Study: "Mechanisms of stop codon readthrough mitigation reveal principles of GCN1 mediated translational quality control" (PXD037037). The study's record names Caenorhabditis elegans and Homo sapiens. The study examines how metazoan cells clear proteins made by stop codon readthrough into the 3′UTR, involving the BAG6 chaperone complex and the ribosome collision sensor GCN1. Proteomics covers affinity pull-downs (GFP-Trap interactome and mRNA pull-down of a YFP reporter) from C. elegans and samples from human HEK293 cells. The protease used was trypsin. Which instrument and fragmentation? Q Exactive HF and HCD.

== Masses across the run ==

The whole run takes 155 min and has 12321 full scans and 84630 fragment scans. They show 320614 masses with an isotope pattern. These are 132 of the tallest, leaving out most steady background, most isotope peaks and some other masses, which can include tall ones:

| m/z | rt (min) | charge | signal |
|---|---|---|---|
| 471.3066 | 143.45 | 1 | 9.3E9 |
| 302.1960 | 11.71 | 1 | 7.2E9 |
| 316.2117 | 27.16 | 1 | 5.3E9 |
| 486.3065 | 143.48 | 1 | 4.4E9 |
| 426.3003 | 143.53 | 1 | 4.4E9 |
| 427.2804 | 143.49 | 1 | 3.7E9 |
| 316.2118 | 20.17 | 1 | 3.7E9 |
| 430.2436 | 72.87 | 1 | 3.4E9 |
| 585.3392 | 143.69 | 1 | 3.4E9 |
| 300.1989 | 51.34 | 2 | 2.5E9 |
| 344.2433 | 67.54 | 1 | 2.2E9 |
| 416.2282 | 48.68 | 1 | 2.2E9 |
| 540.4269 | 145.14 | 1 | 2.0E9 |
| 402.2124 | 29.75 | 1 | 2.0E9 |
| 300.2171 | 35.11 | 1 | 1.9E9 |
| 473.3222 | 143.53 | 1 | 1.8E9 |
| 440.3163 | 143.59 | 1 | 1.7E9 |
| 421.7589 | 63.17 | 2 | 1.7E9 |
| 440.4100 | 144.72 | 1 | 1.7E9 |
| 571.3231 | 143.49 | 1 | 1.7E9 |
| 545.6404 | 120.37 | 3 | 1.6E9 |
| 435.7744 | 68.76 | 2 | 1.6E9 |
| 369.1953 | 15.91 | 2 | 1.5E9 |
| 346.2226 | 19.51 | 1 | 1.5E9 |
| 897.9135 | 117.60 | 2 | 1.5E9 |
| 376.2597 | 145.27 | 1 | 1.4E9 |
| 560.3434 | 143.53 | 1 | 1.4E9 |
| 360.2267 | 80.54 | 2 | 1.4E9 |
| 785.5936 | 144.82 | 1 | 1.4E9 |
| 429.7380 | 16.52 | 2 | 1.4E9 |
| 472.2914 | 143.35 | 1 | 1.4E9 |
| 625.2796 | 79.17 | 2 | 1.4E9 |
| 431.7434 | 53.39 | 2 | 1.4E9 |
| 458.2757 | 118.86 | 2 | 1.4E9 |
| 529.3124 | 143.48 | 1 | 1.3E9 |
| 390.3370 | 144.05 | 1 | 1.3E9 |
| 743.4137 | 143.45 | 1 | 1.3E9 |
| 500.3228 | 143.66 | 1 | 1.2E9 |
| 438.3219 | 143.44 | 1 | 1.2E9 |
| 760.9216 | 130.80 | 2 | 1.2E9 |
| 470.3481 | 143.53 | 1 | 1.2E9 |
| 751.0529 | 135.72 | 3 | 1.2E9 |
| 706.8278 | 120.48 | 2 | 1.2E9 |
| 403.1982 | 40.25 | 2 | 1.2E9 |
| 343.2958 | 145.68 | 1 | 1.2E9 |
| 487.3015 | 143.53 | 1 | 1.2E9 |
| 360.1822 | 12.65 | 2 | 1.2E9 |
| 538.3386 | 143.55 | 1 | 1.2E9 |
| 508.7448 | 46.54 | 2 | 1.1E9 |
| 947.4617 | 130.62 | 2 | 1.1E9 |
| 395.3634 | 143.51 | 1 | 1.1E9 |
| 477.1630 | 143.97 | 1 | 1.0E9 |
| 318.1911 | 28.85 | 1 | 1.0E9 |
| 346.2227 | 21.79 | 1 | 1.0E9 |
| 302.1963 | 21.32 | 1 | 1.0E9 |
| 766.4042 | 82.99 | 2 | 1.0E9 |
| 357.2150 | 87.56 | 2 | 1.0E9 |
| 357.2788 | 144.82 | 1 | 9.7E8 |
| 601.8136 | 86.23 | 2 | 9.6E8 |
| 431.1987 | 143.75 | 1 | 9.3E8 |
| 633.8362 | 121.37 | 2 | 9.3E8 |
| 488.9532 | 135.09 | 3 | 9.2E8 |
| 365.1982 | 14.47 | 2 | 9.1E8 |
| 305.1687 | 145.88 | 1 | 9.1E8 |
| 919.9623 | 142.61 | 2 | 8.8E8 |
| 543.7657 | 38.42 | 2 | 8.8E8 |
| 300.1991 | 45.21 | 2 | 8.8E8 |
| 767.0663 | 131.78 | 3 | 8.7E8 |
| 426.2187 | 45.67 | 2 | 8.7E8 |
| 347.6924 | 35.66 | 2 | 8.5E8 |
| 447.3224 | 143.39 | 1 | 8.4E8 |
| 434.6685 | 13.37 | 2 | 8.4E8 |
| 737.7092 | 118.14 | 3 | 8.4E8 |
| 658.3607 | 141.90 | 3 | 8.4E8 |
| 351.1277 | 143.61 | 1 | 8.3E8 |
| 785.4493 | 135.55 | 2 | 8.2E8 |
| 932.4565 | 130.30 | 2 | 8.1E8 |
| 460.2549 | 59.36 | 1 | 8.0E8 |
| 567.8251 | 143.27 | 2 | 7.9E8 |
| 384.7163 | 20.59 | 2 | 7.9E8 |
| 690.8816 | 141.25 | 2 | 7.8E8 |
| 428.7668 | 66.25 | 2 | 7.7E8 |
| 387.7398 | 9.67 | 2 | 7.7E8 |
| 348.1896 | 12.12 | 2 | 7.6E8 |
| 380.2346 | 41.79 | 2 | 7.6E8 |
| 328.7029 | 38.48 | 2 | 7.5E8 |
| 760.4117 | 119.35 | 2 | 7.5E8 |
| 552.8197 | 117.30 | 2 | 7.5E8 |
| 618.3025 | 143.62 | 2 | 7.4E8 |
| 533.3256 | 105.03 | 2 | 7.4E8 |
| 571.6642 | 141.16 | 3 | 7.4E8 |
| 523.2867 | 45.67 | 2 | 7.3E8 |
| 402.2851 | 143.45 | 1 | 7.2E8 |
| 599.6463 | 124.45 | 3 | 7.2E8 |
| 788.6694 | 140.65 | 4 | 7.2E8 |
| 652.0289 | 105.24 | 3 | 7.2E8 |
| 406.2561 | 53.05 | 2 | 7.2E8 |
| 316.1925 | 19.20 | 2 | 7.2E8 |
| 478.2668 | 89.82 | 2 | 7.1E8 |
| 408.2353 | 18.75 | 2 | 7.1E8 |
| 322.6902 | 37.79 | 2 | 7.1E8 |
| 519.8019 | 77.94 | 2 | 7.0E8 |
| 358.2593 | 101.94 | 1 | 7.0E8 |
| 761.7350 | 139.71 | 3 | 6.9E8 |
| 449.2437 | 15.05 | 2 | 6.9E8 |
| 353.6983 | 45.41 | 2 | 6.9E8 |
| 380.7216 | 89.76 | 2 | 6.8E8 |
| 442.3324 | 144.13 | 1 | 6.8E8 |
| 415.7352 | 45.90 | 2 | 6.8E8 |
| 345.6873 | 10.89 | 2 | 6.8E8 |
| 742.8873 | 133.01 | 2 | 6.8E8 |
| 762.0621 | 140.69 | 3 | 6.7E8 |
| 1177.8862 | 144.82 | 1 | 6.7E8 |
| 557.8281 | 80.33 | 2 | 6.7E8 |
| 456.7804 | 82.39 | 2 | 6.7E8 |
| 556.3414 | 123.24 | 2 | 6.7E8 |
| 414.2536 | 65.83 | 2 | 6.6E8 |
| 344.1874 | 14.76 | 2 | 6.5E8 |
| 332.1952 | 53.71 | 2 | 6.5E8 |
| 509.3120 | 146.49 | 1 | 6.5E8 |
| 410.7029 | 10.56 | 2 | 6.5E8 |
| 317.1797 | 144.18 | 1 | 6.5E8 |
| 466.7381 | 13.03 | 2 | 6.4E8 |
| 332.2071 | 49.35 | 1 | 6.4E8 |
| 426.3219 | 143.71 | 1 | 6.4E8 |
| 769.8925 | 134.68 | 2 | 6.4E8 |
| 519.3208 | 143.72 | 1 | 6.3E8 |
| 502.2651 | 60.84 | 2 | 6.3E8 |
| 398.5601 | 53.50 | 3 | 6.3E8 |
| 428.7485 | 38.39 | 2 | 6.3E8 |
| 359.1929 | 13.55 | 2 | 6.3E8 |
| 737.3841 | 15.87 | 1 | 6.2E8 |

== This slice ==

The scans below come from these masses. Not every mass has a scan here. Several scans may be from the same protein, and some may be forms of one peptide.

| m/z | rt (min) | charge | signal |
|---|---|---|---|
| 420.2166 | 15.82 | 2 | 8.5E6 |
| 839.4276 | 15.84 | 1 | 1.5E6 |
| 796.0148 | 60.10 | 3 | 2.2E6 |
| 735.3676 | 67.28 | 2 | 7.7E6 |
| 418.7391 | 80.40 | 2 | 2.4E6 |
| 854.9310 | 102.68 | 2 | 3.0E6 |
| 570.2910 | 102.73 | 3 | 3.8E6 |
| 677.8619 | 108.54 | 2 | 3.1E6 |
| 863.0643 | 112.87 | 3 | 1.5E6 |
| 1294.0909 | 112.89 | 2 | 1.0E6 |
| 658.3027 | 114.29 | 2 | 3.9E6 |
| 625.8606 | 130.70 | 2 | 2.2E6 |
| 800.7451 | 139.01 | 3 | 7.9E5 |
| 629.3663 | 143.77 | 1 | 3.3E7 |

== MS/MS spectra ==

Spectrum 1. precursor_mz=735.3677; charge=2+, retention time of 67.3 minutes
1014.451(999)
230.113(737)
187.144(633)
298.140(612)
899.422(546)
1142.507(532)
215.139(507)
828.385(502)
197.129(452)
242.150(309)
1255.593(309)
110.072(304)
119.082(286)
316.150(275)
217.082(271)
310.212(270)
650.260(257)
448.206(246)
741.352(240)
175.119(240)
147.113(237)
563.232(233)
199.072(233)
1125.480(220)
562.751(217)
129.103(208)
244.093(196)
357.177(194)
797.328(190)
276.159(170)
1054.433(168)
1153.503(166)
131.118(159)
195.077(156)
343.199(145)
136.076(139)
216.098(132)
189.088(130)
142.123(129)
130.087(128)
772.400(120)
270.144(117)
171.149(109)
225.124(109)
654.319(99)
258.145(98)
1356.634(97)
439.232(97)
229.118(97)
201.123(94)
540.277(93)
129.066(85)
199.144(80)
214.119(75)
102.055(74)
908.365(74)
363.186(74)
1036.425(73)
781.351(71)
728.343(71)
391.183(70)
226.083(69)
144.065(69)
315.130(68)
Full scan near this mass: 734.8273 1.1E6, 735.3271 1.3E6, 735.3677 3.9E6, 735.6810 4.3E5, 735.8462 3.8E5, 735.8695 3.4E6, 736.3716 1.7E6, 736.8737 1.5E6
Top candidate: ITLQDASSNTYTR, 0.99
Assigned peaks:
imm(Y)	136.076
y(1)	175.119
a(2)	187.144
b(2)-H2O	197.129
b(2)	215.139
internal NT	216.098
internal LQ	242.150
internal QD	244.093
b(3)-H2O	310.212
internal QDA	315.130
internal TLQ	343.199
internal LQD	357.177
y(3)	439.232
y(4)	540.277
y(10)-H2O++	562.751
y(5)	654.319
y(6)	741.352
y(7)	828.385
y(8)	899.422
y(9)	1014.451
y(10)-NH3	1125.480
y(10)	1142.507
y(11)	1255.593
y(12)	1356.634

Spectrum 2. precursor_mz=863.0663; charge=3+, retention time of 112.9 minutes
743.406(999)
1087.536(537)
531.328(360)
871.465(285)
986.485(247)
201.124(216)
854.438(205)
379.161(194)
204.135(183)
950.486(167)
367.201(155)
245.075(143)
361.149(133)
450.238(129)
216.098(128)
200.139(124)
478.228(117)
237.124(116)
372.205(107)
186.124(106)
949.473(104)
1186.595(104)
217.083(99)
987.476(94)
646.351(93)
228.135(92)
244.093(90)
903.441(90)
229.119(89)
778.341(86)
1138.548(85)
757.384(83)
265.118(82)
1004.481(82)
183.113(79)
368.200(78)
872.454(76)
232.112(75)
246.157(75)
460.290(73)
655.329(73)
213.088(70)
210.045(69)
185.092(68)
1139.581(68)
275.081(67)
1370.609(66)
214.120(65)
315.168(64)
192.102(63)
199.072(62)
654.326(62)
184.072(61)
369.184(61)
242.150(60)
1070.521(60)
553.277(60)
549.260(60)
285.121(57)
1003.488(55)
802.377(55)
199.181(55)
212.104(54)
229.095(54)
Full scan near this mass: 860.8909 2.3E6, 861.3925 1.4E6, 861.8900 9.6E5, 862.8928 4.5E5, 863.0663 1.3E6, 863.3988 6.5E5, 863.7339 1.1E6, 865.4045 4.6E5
Top candidate: YTNVANDFTTNC[+57.0215]VTDQPDATLAR, 0.99
Assigned peaks:
internal VT-H2O	183.113
internal PD-CO	185.092
internal NV-CO	186.124
internal TD-H2O	199.072
internal VT	201.124
internal PD	213.088
internal NV	214.120
internal TN	216.098
internal TD	217.083
a(2)	237.124
internal DQ	244.093
y(2)	246.157
b(2)	265.118
internal NC[+57.0215]	275.081
y(6)-NH3++	315.168
b(3)-H2O	361.149
y(7)++	372.205
b(3)	379.161
y(4)	460.290
b(4)	478.228
y(5)	531.328
b(5)	549.260
y(6)	646.351
y(7)	743.406
b(7)	778.341
y(8)-NH3	854.438
y(8)	871.465
y(9)	986.485
y(10)-NH3	1070.521
y(10)	1087.536
y(11)	1186.595

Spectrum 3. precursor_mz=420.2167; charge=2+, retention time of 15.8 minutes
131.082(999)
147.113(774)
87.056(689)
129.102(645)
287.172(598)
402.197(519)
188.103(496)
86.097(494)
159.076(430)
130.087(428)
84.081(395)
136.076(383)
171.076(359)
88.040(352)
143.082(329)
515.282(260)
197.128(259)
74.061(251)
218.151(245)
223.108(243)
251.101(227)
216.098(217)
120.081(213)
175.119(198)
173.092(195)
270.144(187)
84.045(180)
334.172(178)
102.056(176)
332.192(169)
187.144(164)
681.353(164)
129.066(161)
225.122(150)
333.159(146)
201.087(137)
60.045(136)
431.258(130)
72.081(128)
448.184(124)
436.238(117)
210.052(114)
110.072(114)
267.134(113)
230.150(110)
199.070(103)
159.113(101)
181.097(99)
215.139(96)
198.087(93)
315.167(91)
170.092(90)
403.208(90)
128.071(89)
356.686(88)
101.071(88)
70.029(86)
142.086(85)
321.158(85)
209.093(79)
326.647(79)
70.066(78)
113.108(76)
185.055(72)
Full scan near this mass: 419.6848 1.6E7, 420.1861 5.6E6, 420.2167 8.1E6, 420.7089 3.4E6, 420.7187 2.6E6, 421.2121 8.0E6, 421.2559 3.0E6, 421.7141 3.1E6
Top candidate: SASYVNAK, 0.99
Assigned peaks:
a(1)	60.045
imm(V)	72.081
imm(K-NH3)	84.081
imm(N)	87.056
y(1)-H2O	129.102
y(1)-NH3	130.087
a(2)	131.082
imm(Y)	136.076
y(1)	147.113
b(2)	159.076
y(2)	218.151
y(3)-NH3	315.167
y(3)	332.192
y(4)	431.258
y(6)	681.353

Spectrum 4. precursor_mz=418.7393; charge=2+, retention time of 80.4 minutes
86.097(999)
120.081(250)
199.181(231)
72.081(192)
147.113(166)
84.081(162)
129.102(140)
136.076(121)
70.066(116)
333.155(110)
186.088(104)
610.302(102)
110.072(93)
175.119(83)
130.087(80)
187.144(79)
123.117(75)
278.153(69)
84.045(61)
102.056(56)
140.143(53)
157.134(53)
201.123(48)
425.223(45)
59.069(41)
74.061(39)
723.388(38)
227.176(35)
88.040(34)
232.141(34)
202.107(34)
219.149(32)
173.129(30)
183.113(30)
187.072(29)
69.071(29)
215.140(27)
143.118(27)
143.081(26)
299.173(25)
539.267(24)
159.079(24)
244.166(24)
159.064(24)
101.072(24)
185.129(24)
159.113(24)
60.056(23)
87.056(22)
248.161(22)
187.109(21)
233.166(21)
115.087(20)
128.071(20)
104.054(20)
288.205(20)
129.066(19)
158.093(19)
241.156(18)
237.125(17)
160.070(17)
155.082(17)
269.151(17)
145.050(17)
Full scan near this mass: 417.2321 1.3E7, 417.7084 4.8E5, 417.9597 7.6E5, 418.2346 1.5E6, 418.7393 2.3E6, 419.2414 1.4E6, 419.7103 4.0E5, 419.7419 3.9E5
Top candidate: IIANFMK, 0.99
Assigned peaks:
imm(K-NH3)	84.081
imm(L/I)	86.097
imm(N)	87.056
imm(M)	104.054
imm(F)	120.081
y(1)-H2O	129.102
y(1)-NH3	130.087
y(1)	147.113
internal IA-CO	157.134
internal AN-CO	158.093
internal IA	185.129
internal AN	186.088
a(2)	199.181
b(2)	227.176
y(2)	278.153
internal IAN	299.173
internal ANF	333.155
y(3)	425.223
y(4)	539.267
y(5)	610.302
y(6)	723.388

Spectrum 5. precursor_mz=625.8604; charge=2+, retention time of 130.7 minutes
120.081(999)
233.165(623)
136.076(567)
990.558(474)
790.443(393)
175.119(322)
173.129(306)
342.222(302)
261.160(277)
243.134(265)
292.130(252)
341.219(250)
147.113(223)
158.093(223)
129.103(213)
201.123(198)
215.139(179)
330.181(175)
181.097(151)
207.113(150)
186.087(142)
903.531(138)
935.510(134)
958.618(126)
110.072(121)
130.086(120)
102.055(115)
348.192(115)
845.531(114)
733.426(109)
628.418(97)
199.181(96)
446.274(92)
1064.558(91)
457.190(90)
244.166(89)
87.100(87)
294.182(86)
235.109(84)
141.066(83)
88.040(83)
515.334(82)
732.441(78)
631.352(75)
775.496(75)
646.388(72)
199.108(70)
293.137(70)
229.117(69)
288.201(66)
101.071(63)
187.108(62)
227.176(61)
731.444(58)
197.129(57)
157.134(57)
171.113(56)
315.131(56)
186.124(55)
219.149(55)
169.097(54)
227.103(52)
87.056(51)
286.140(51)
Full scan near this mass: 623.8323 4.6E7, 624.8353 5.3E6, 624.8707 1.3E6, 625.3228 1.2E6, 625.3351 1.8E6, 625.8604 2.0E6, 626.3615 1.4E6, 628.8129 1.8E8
Top candidate: FLSLGSSIGTLR, 0.99
Assigned peaks:
imm(F)	120.081
y(1)-NH3	158.093
y(1)	175.119
a(2)	233.165
b(2)	261.160
y(2)	288.201
b(3)-H2O	330.181
b(3)	348.192
y(4)	446.274
y(6)	646.388
y(7)	733.426
y(8)	790.443
y(9)	903.531
y(10)	990.558

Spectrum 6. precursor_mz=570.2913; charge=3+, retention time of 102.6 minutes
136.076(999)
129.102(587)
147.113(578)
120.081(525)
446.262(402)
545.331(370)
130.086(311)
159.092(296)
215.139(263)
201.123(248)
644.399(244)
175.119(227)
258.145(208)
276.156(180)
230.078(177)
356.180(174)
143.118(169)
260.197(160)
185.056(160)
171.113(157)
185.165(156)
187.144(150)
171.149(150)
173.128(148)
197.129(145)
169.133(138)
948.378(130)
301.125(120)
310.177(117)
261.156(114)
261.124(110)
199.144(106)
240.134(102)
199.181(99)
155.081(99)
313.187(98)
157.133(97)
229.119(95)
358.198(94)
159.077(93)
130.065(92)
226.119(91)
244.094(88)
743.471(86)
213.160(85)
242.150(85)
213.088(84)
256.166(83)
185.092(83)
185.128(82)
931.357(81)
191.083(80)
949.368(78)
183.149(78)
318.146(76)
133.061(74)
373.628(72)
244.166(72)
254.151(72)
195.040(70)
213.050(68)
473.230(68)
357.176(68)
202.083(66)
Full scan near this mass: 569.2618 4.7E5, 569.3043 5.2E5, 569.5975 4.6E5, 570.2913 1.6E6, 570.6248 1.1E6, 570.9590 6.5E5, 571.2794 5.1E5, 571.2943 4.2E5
Top candidate: DNAYHTYTVVVGLEK, 0.99
Assigned peaks:
y(1)-H2O	129.102
y(1)-NH3	130.086
imm(Y)	136.076
y(1)	147.113
a(2)	202.083
b(2)-NH3	213.050
b(2)	230.078
internal VVG	256.166
y(2)-H2O	258.145
y(2)	276.156
b(5)++	301.125
y(4)	446.262
y(5)	545.331
y(6)	644.399
y(7)	743.471
b(8)-H2O	948.378
b(8)-NH3	949.368

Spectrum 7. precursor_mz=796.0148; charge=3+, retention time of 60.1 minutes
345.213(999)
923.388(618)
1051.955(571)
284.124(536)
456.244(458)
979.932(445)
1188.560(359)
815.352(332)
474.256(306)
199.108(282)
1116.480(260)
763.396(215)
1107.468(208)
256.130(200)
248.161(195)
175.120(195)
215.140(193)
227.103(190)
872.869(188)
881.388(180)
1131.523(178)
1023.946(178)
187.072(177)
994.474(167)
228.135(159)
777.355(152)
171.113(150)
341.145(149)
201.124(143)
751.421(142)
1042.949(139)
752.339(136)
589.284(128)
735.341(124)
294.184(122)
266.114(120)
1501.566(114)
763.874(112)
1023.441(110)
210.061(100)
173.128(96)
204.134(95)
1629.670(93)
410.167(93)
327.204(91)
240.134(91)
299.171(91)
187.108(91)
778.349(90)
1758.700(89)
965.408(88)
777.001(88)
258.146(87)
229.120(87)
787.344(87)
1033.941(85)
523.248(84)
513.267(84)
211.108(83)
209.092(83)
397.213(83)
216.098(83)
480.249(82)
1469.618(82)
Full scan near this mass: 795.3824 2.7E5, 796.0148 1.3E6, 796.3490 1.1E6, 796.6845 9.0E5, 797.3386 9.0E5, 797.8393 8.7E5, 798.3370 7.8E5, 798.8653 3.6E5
Top candidate: GPEGSLTDC[+57.0215]SGHGHLEYDEPTK, 0.99
Assigned peaks:
internal PT-CO	171.113
internal SL-CO	173.128
internal EG	187.072
internal PT	199.108
internal SL	201.124
internal PE-H2O	209.092
internal LT	215.140
internal PE	227.103
y(4)-NH3++	229.120
internal GSL-H2O	240.134
y(2)	248.161
a(3)	256.130
internal GSL	258.146
b(3)-H2O	266.114
b(3)	284.124
y(3)-H2O	327.204
b(4)	341.145
y(3)	345.213
b(5)-H2O	410.167
y(4)-H2O	456.244
y(4)	474.256
b(6)-H2O	523.248
y(5)	589.284
y(13)++	735.341
y(6)	752.339
y(14)++	815.352
y(15)++	872.869
y(7)	881.388
y(16)++	923.388
y(17)++	979.932
y(8)	994.474
y(18)++	1023.441
y(18)++ isotope	1023.946
y(19)-H2O++	1042.949
y(19)++	1051.955
y(20)-H2O++	1107.468
y(20)++	1116.480
y(9)	1131.523
y(10)	1188.560

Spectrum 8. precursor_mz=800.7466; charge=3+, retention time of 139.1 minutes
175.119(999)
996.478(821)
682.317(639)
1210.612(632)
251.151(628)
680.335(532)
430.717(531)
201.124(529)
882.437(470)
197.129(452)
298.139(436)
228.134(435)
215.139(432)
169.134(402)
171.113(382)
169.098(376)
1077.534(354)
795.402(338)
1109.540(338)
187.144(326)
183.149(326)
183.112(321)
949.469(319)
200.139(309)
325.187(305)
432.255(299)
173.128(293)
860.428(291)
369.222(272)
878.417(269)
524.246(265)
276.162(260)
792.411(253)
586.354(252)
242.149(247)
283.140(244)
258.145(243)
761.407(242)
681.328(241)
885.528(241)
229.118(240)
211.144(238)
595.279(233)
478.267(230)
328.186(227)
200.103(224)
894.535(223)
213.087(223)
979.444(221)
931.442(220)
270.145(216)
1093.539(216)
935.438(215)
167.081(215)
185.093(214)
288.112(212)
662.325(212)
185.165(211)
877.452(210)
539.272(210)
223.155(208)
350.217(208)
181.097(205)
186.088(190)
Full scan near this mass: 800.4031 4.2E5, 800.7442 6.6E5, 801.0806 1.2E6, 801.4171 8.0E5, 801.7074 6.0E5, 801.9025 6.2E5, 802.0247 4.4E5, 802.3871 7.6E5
Top candidate: LHVESNPTAQITLNSISASFDR, 0.99
Assigned peaks:
internal SI-CO	173.128
y(1)	175.119
internal SI-H2O	183.112
internal IT-CO	187.144
internal IT-H2O	197.129
internal AQ	200.103
internal LN-CO	200.139
internal SI	201.124
internal IT	215.139
a(2)	223.155
internal LN	228.134
internal VE	229.118
internal QI	242.149
b(2)	251.151
internal PTA	270.145
b(3)	350.217
b(8)-H2O++	430.717
y(4)	524.246
b(10)++	539.272
y(5)	595.279
b(6)-H2O	662.325
b(6)	680.335
y(6)	682.317
y(7)	795.402
b(8)-H2O	860.428
y(8)	882.437
b(9)	949.469
y(9)-NH3	979.444
y(9)	996.478
b(10)	1077.534
y(10)	1109.540
y(11)	1210.612

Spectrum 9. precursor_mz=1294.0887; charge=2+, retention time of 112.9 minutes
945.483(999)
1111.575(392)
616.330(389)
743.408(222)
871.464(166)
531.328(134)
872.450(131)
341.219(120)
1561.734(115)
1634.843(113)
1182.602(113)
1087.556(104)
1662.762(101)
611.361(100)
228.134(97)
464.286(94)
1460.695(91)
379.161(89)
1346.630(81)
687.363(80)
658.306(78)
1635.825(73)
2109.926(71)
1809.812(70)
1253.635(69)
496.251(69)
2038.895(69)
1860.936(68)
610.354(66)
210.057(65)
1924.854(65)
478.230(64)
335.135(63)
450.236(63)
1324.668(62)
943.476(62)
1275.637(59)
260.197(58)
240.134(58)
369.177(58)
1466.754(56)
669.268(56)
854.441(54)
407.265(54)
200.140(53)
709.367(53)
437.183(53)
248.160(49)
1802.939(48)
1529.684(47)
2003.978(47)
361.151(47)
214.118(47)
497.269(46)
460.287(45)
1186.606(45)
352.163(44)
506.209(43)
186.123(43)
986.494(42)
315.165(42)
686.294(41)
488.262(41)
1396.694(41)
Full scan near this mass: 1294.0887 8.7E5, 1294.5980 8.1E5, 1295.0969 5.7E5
The same neutral mass as scan 2, at another charge and at about the same time. The peaks in common include scan 2's b(4), y(4), y(5), y(7), y(8), y(9), y(10) and y(11).
Top candidate: YTNVANDFTTNC[+57.0215]VTDQPDATLAR, 0.99
Assigned peaks:
internal TNV	315.165
b(3)-H2O	361.151
b(3)	379.161
a(4)	450.236
y(4)	460.287
b(4)	478.230
y(5)	531.328
y(7)	743.408
y(8)-NH3	854.441
y(8)	871.464
y(9)	986.494
y(10)	1087.556
y(11)	1186.606
y(12)	1346.630
y(13)	1460.695
y(14)	1561.734
y(15)	1662.762
y(16)	1809.812
y(17)	1924.854
y(18)	2038.895
y(19)	2109.926

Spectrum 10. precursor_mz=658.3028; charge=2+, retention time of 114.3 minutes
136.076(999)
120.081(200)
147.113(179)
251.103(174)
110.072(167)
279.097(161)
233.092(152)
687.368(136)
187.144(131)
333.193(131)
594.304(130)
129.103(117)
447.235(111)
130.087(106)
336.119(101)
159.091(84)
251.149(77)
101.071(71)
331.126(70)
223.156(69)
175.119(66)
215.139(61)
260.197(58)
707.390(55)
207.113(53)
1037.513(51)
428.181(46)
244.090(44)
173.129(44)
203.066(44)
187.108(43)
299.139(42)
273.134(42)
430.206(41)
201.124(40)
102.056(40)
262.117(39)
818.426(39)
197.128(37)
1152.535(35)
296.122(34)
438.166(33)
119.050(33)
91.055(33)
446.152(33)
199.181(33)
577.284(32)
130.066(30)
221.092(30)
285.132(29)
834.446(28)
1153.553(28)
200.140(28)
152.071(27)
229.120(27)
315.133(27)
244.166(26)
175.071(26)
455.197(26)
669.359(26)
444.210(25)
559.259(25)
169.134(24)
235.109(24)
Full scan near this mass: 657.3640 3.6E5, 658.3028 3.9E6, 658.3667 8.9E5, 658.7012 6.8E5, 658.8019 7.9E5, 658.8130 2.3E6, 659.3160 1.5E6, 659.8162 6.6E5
Top candidate: YDSDQIFNWK, 0.99
Assigned peaks:
imm(Q)	101.071
imm(F)	120.081
y(1)-H2O	129.103
y(1)-NH3	130.087
imm(Y)	136.076
y(1)	147.113
imm(W)	159.091
internal DS-CO	175.071
internal DS	203.066
a(2)	251.103
internal FN	262.117
b(2)	279.097
internal SDQ	331.126
y(2)	333.193
y(3)-NH3	430.206
internal SDQI	444.210
internal DSDQ	446.152
y(3)	447.235
y(4)	594.304
y(5)	707.390
y(6)-NH3	818.426
y(8)	1037.513
y(9)	1152.535

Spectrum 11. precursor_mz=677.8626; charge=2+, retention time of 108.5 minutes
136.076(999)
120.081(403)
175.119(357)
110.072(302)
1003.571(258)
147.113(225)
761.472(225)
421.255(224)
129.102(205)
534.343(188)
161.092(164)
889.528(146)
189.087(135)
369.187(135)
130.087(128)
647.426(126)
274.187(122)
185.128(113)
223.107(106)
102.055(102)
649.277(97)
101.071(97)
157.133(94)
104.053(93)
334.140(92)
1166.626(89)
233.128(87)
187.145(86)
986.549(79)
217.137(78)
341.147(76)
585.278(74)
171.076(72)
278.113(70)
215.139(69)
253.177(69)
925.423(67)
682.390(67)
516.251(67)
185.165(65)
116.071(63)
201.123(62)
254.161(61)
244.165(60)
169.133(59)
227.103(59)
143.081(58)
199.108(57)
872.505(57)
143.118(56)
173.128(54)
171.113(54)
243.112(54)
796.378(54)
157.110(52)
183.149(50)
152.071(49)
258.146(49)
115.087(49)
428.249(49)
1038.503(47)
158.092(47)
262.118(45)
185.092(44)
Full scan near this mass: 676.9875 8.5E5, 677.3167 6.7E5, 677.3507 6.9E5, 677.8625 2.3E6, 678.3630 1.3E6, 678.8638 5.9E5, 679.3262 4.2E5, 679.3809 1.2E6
Top candidate: TSYNQNLLFVR, 0.99
Assigned peaks:
imm(Q)	101.071
imm(F)	120.081
imm(Y)	136.076
y(1)-H2O	157.110
y(1)-NH3	158.092
a(2)	161.092
b(2)-H2O	171.076
y(1)	175.119
b(2)	189.087
internal NQ	243.112
y(2)	274.187
internal YN	278.113
b(3)-H2O	334.140
y(3)	421.255
y(4)	534.343
y(5)	647.426
y(6)	761.472
y(7)-NH3	872.505
y(7)	889.528
y(8)-NH3	986.549
y(8)	1003.571
y(9)	1166.626

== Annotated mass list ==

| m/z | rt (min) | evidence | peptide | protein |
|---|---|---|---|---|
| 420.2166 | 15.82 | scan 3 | SASYVNAK | kola-5 |
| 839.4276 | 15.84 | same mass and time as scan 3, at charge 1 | SASYVNAK | kola-5 |
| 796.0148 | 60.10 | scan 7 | GPEGSLTDC[+57.0215]SGHGHLEYDEPTK | kola-5 |
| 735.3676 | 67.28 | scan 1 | ITLQDASSNTYTR | kola-5 |
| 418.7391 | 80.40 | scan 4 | IIANFMK | kola-5 |
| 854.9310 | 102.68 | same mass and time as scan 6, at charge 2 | DNAYHTYTVVVGLEK | kola-5 |
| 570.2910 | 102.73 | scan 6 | DNAYHTYTVVVGLEK | kola-5 |
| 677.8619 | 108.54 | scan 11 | TSYNQNLLFVR | kola-5 |
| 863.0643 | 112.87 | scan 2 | YTNVANDFTTNC[+57.0215]VTDQPDATLAR | kola-5 |
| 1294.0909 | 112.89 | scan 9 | YTNVANDFTTNC[+57.0215]VTDQPDATLAR | kola-5 |
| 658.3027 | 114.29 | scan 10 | YDSDQIFNWK | kola-5 |
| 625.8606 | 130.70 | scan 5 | FLSLGSSIGTLR | kola-5 |
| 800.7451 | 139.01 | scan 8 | LHVESNPTAQITLNSISASFDR | kola-5 |
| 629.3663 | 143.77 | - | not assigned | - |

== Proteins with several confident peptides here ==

- Scans 1, 2, 3, 4, 5, 6, 7, 8, 9, 10 and 11: 10 peptides of EGF-like domain-containing protein (kola-5, Q9XUF9). These scans cover residues 410-431, 652-674, 785-802, 809-820, 928-935, 982-991, 1068-1089, 1120-1134 and 1482-1494 of its 1566 residues.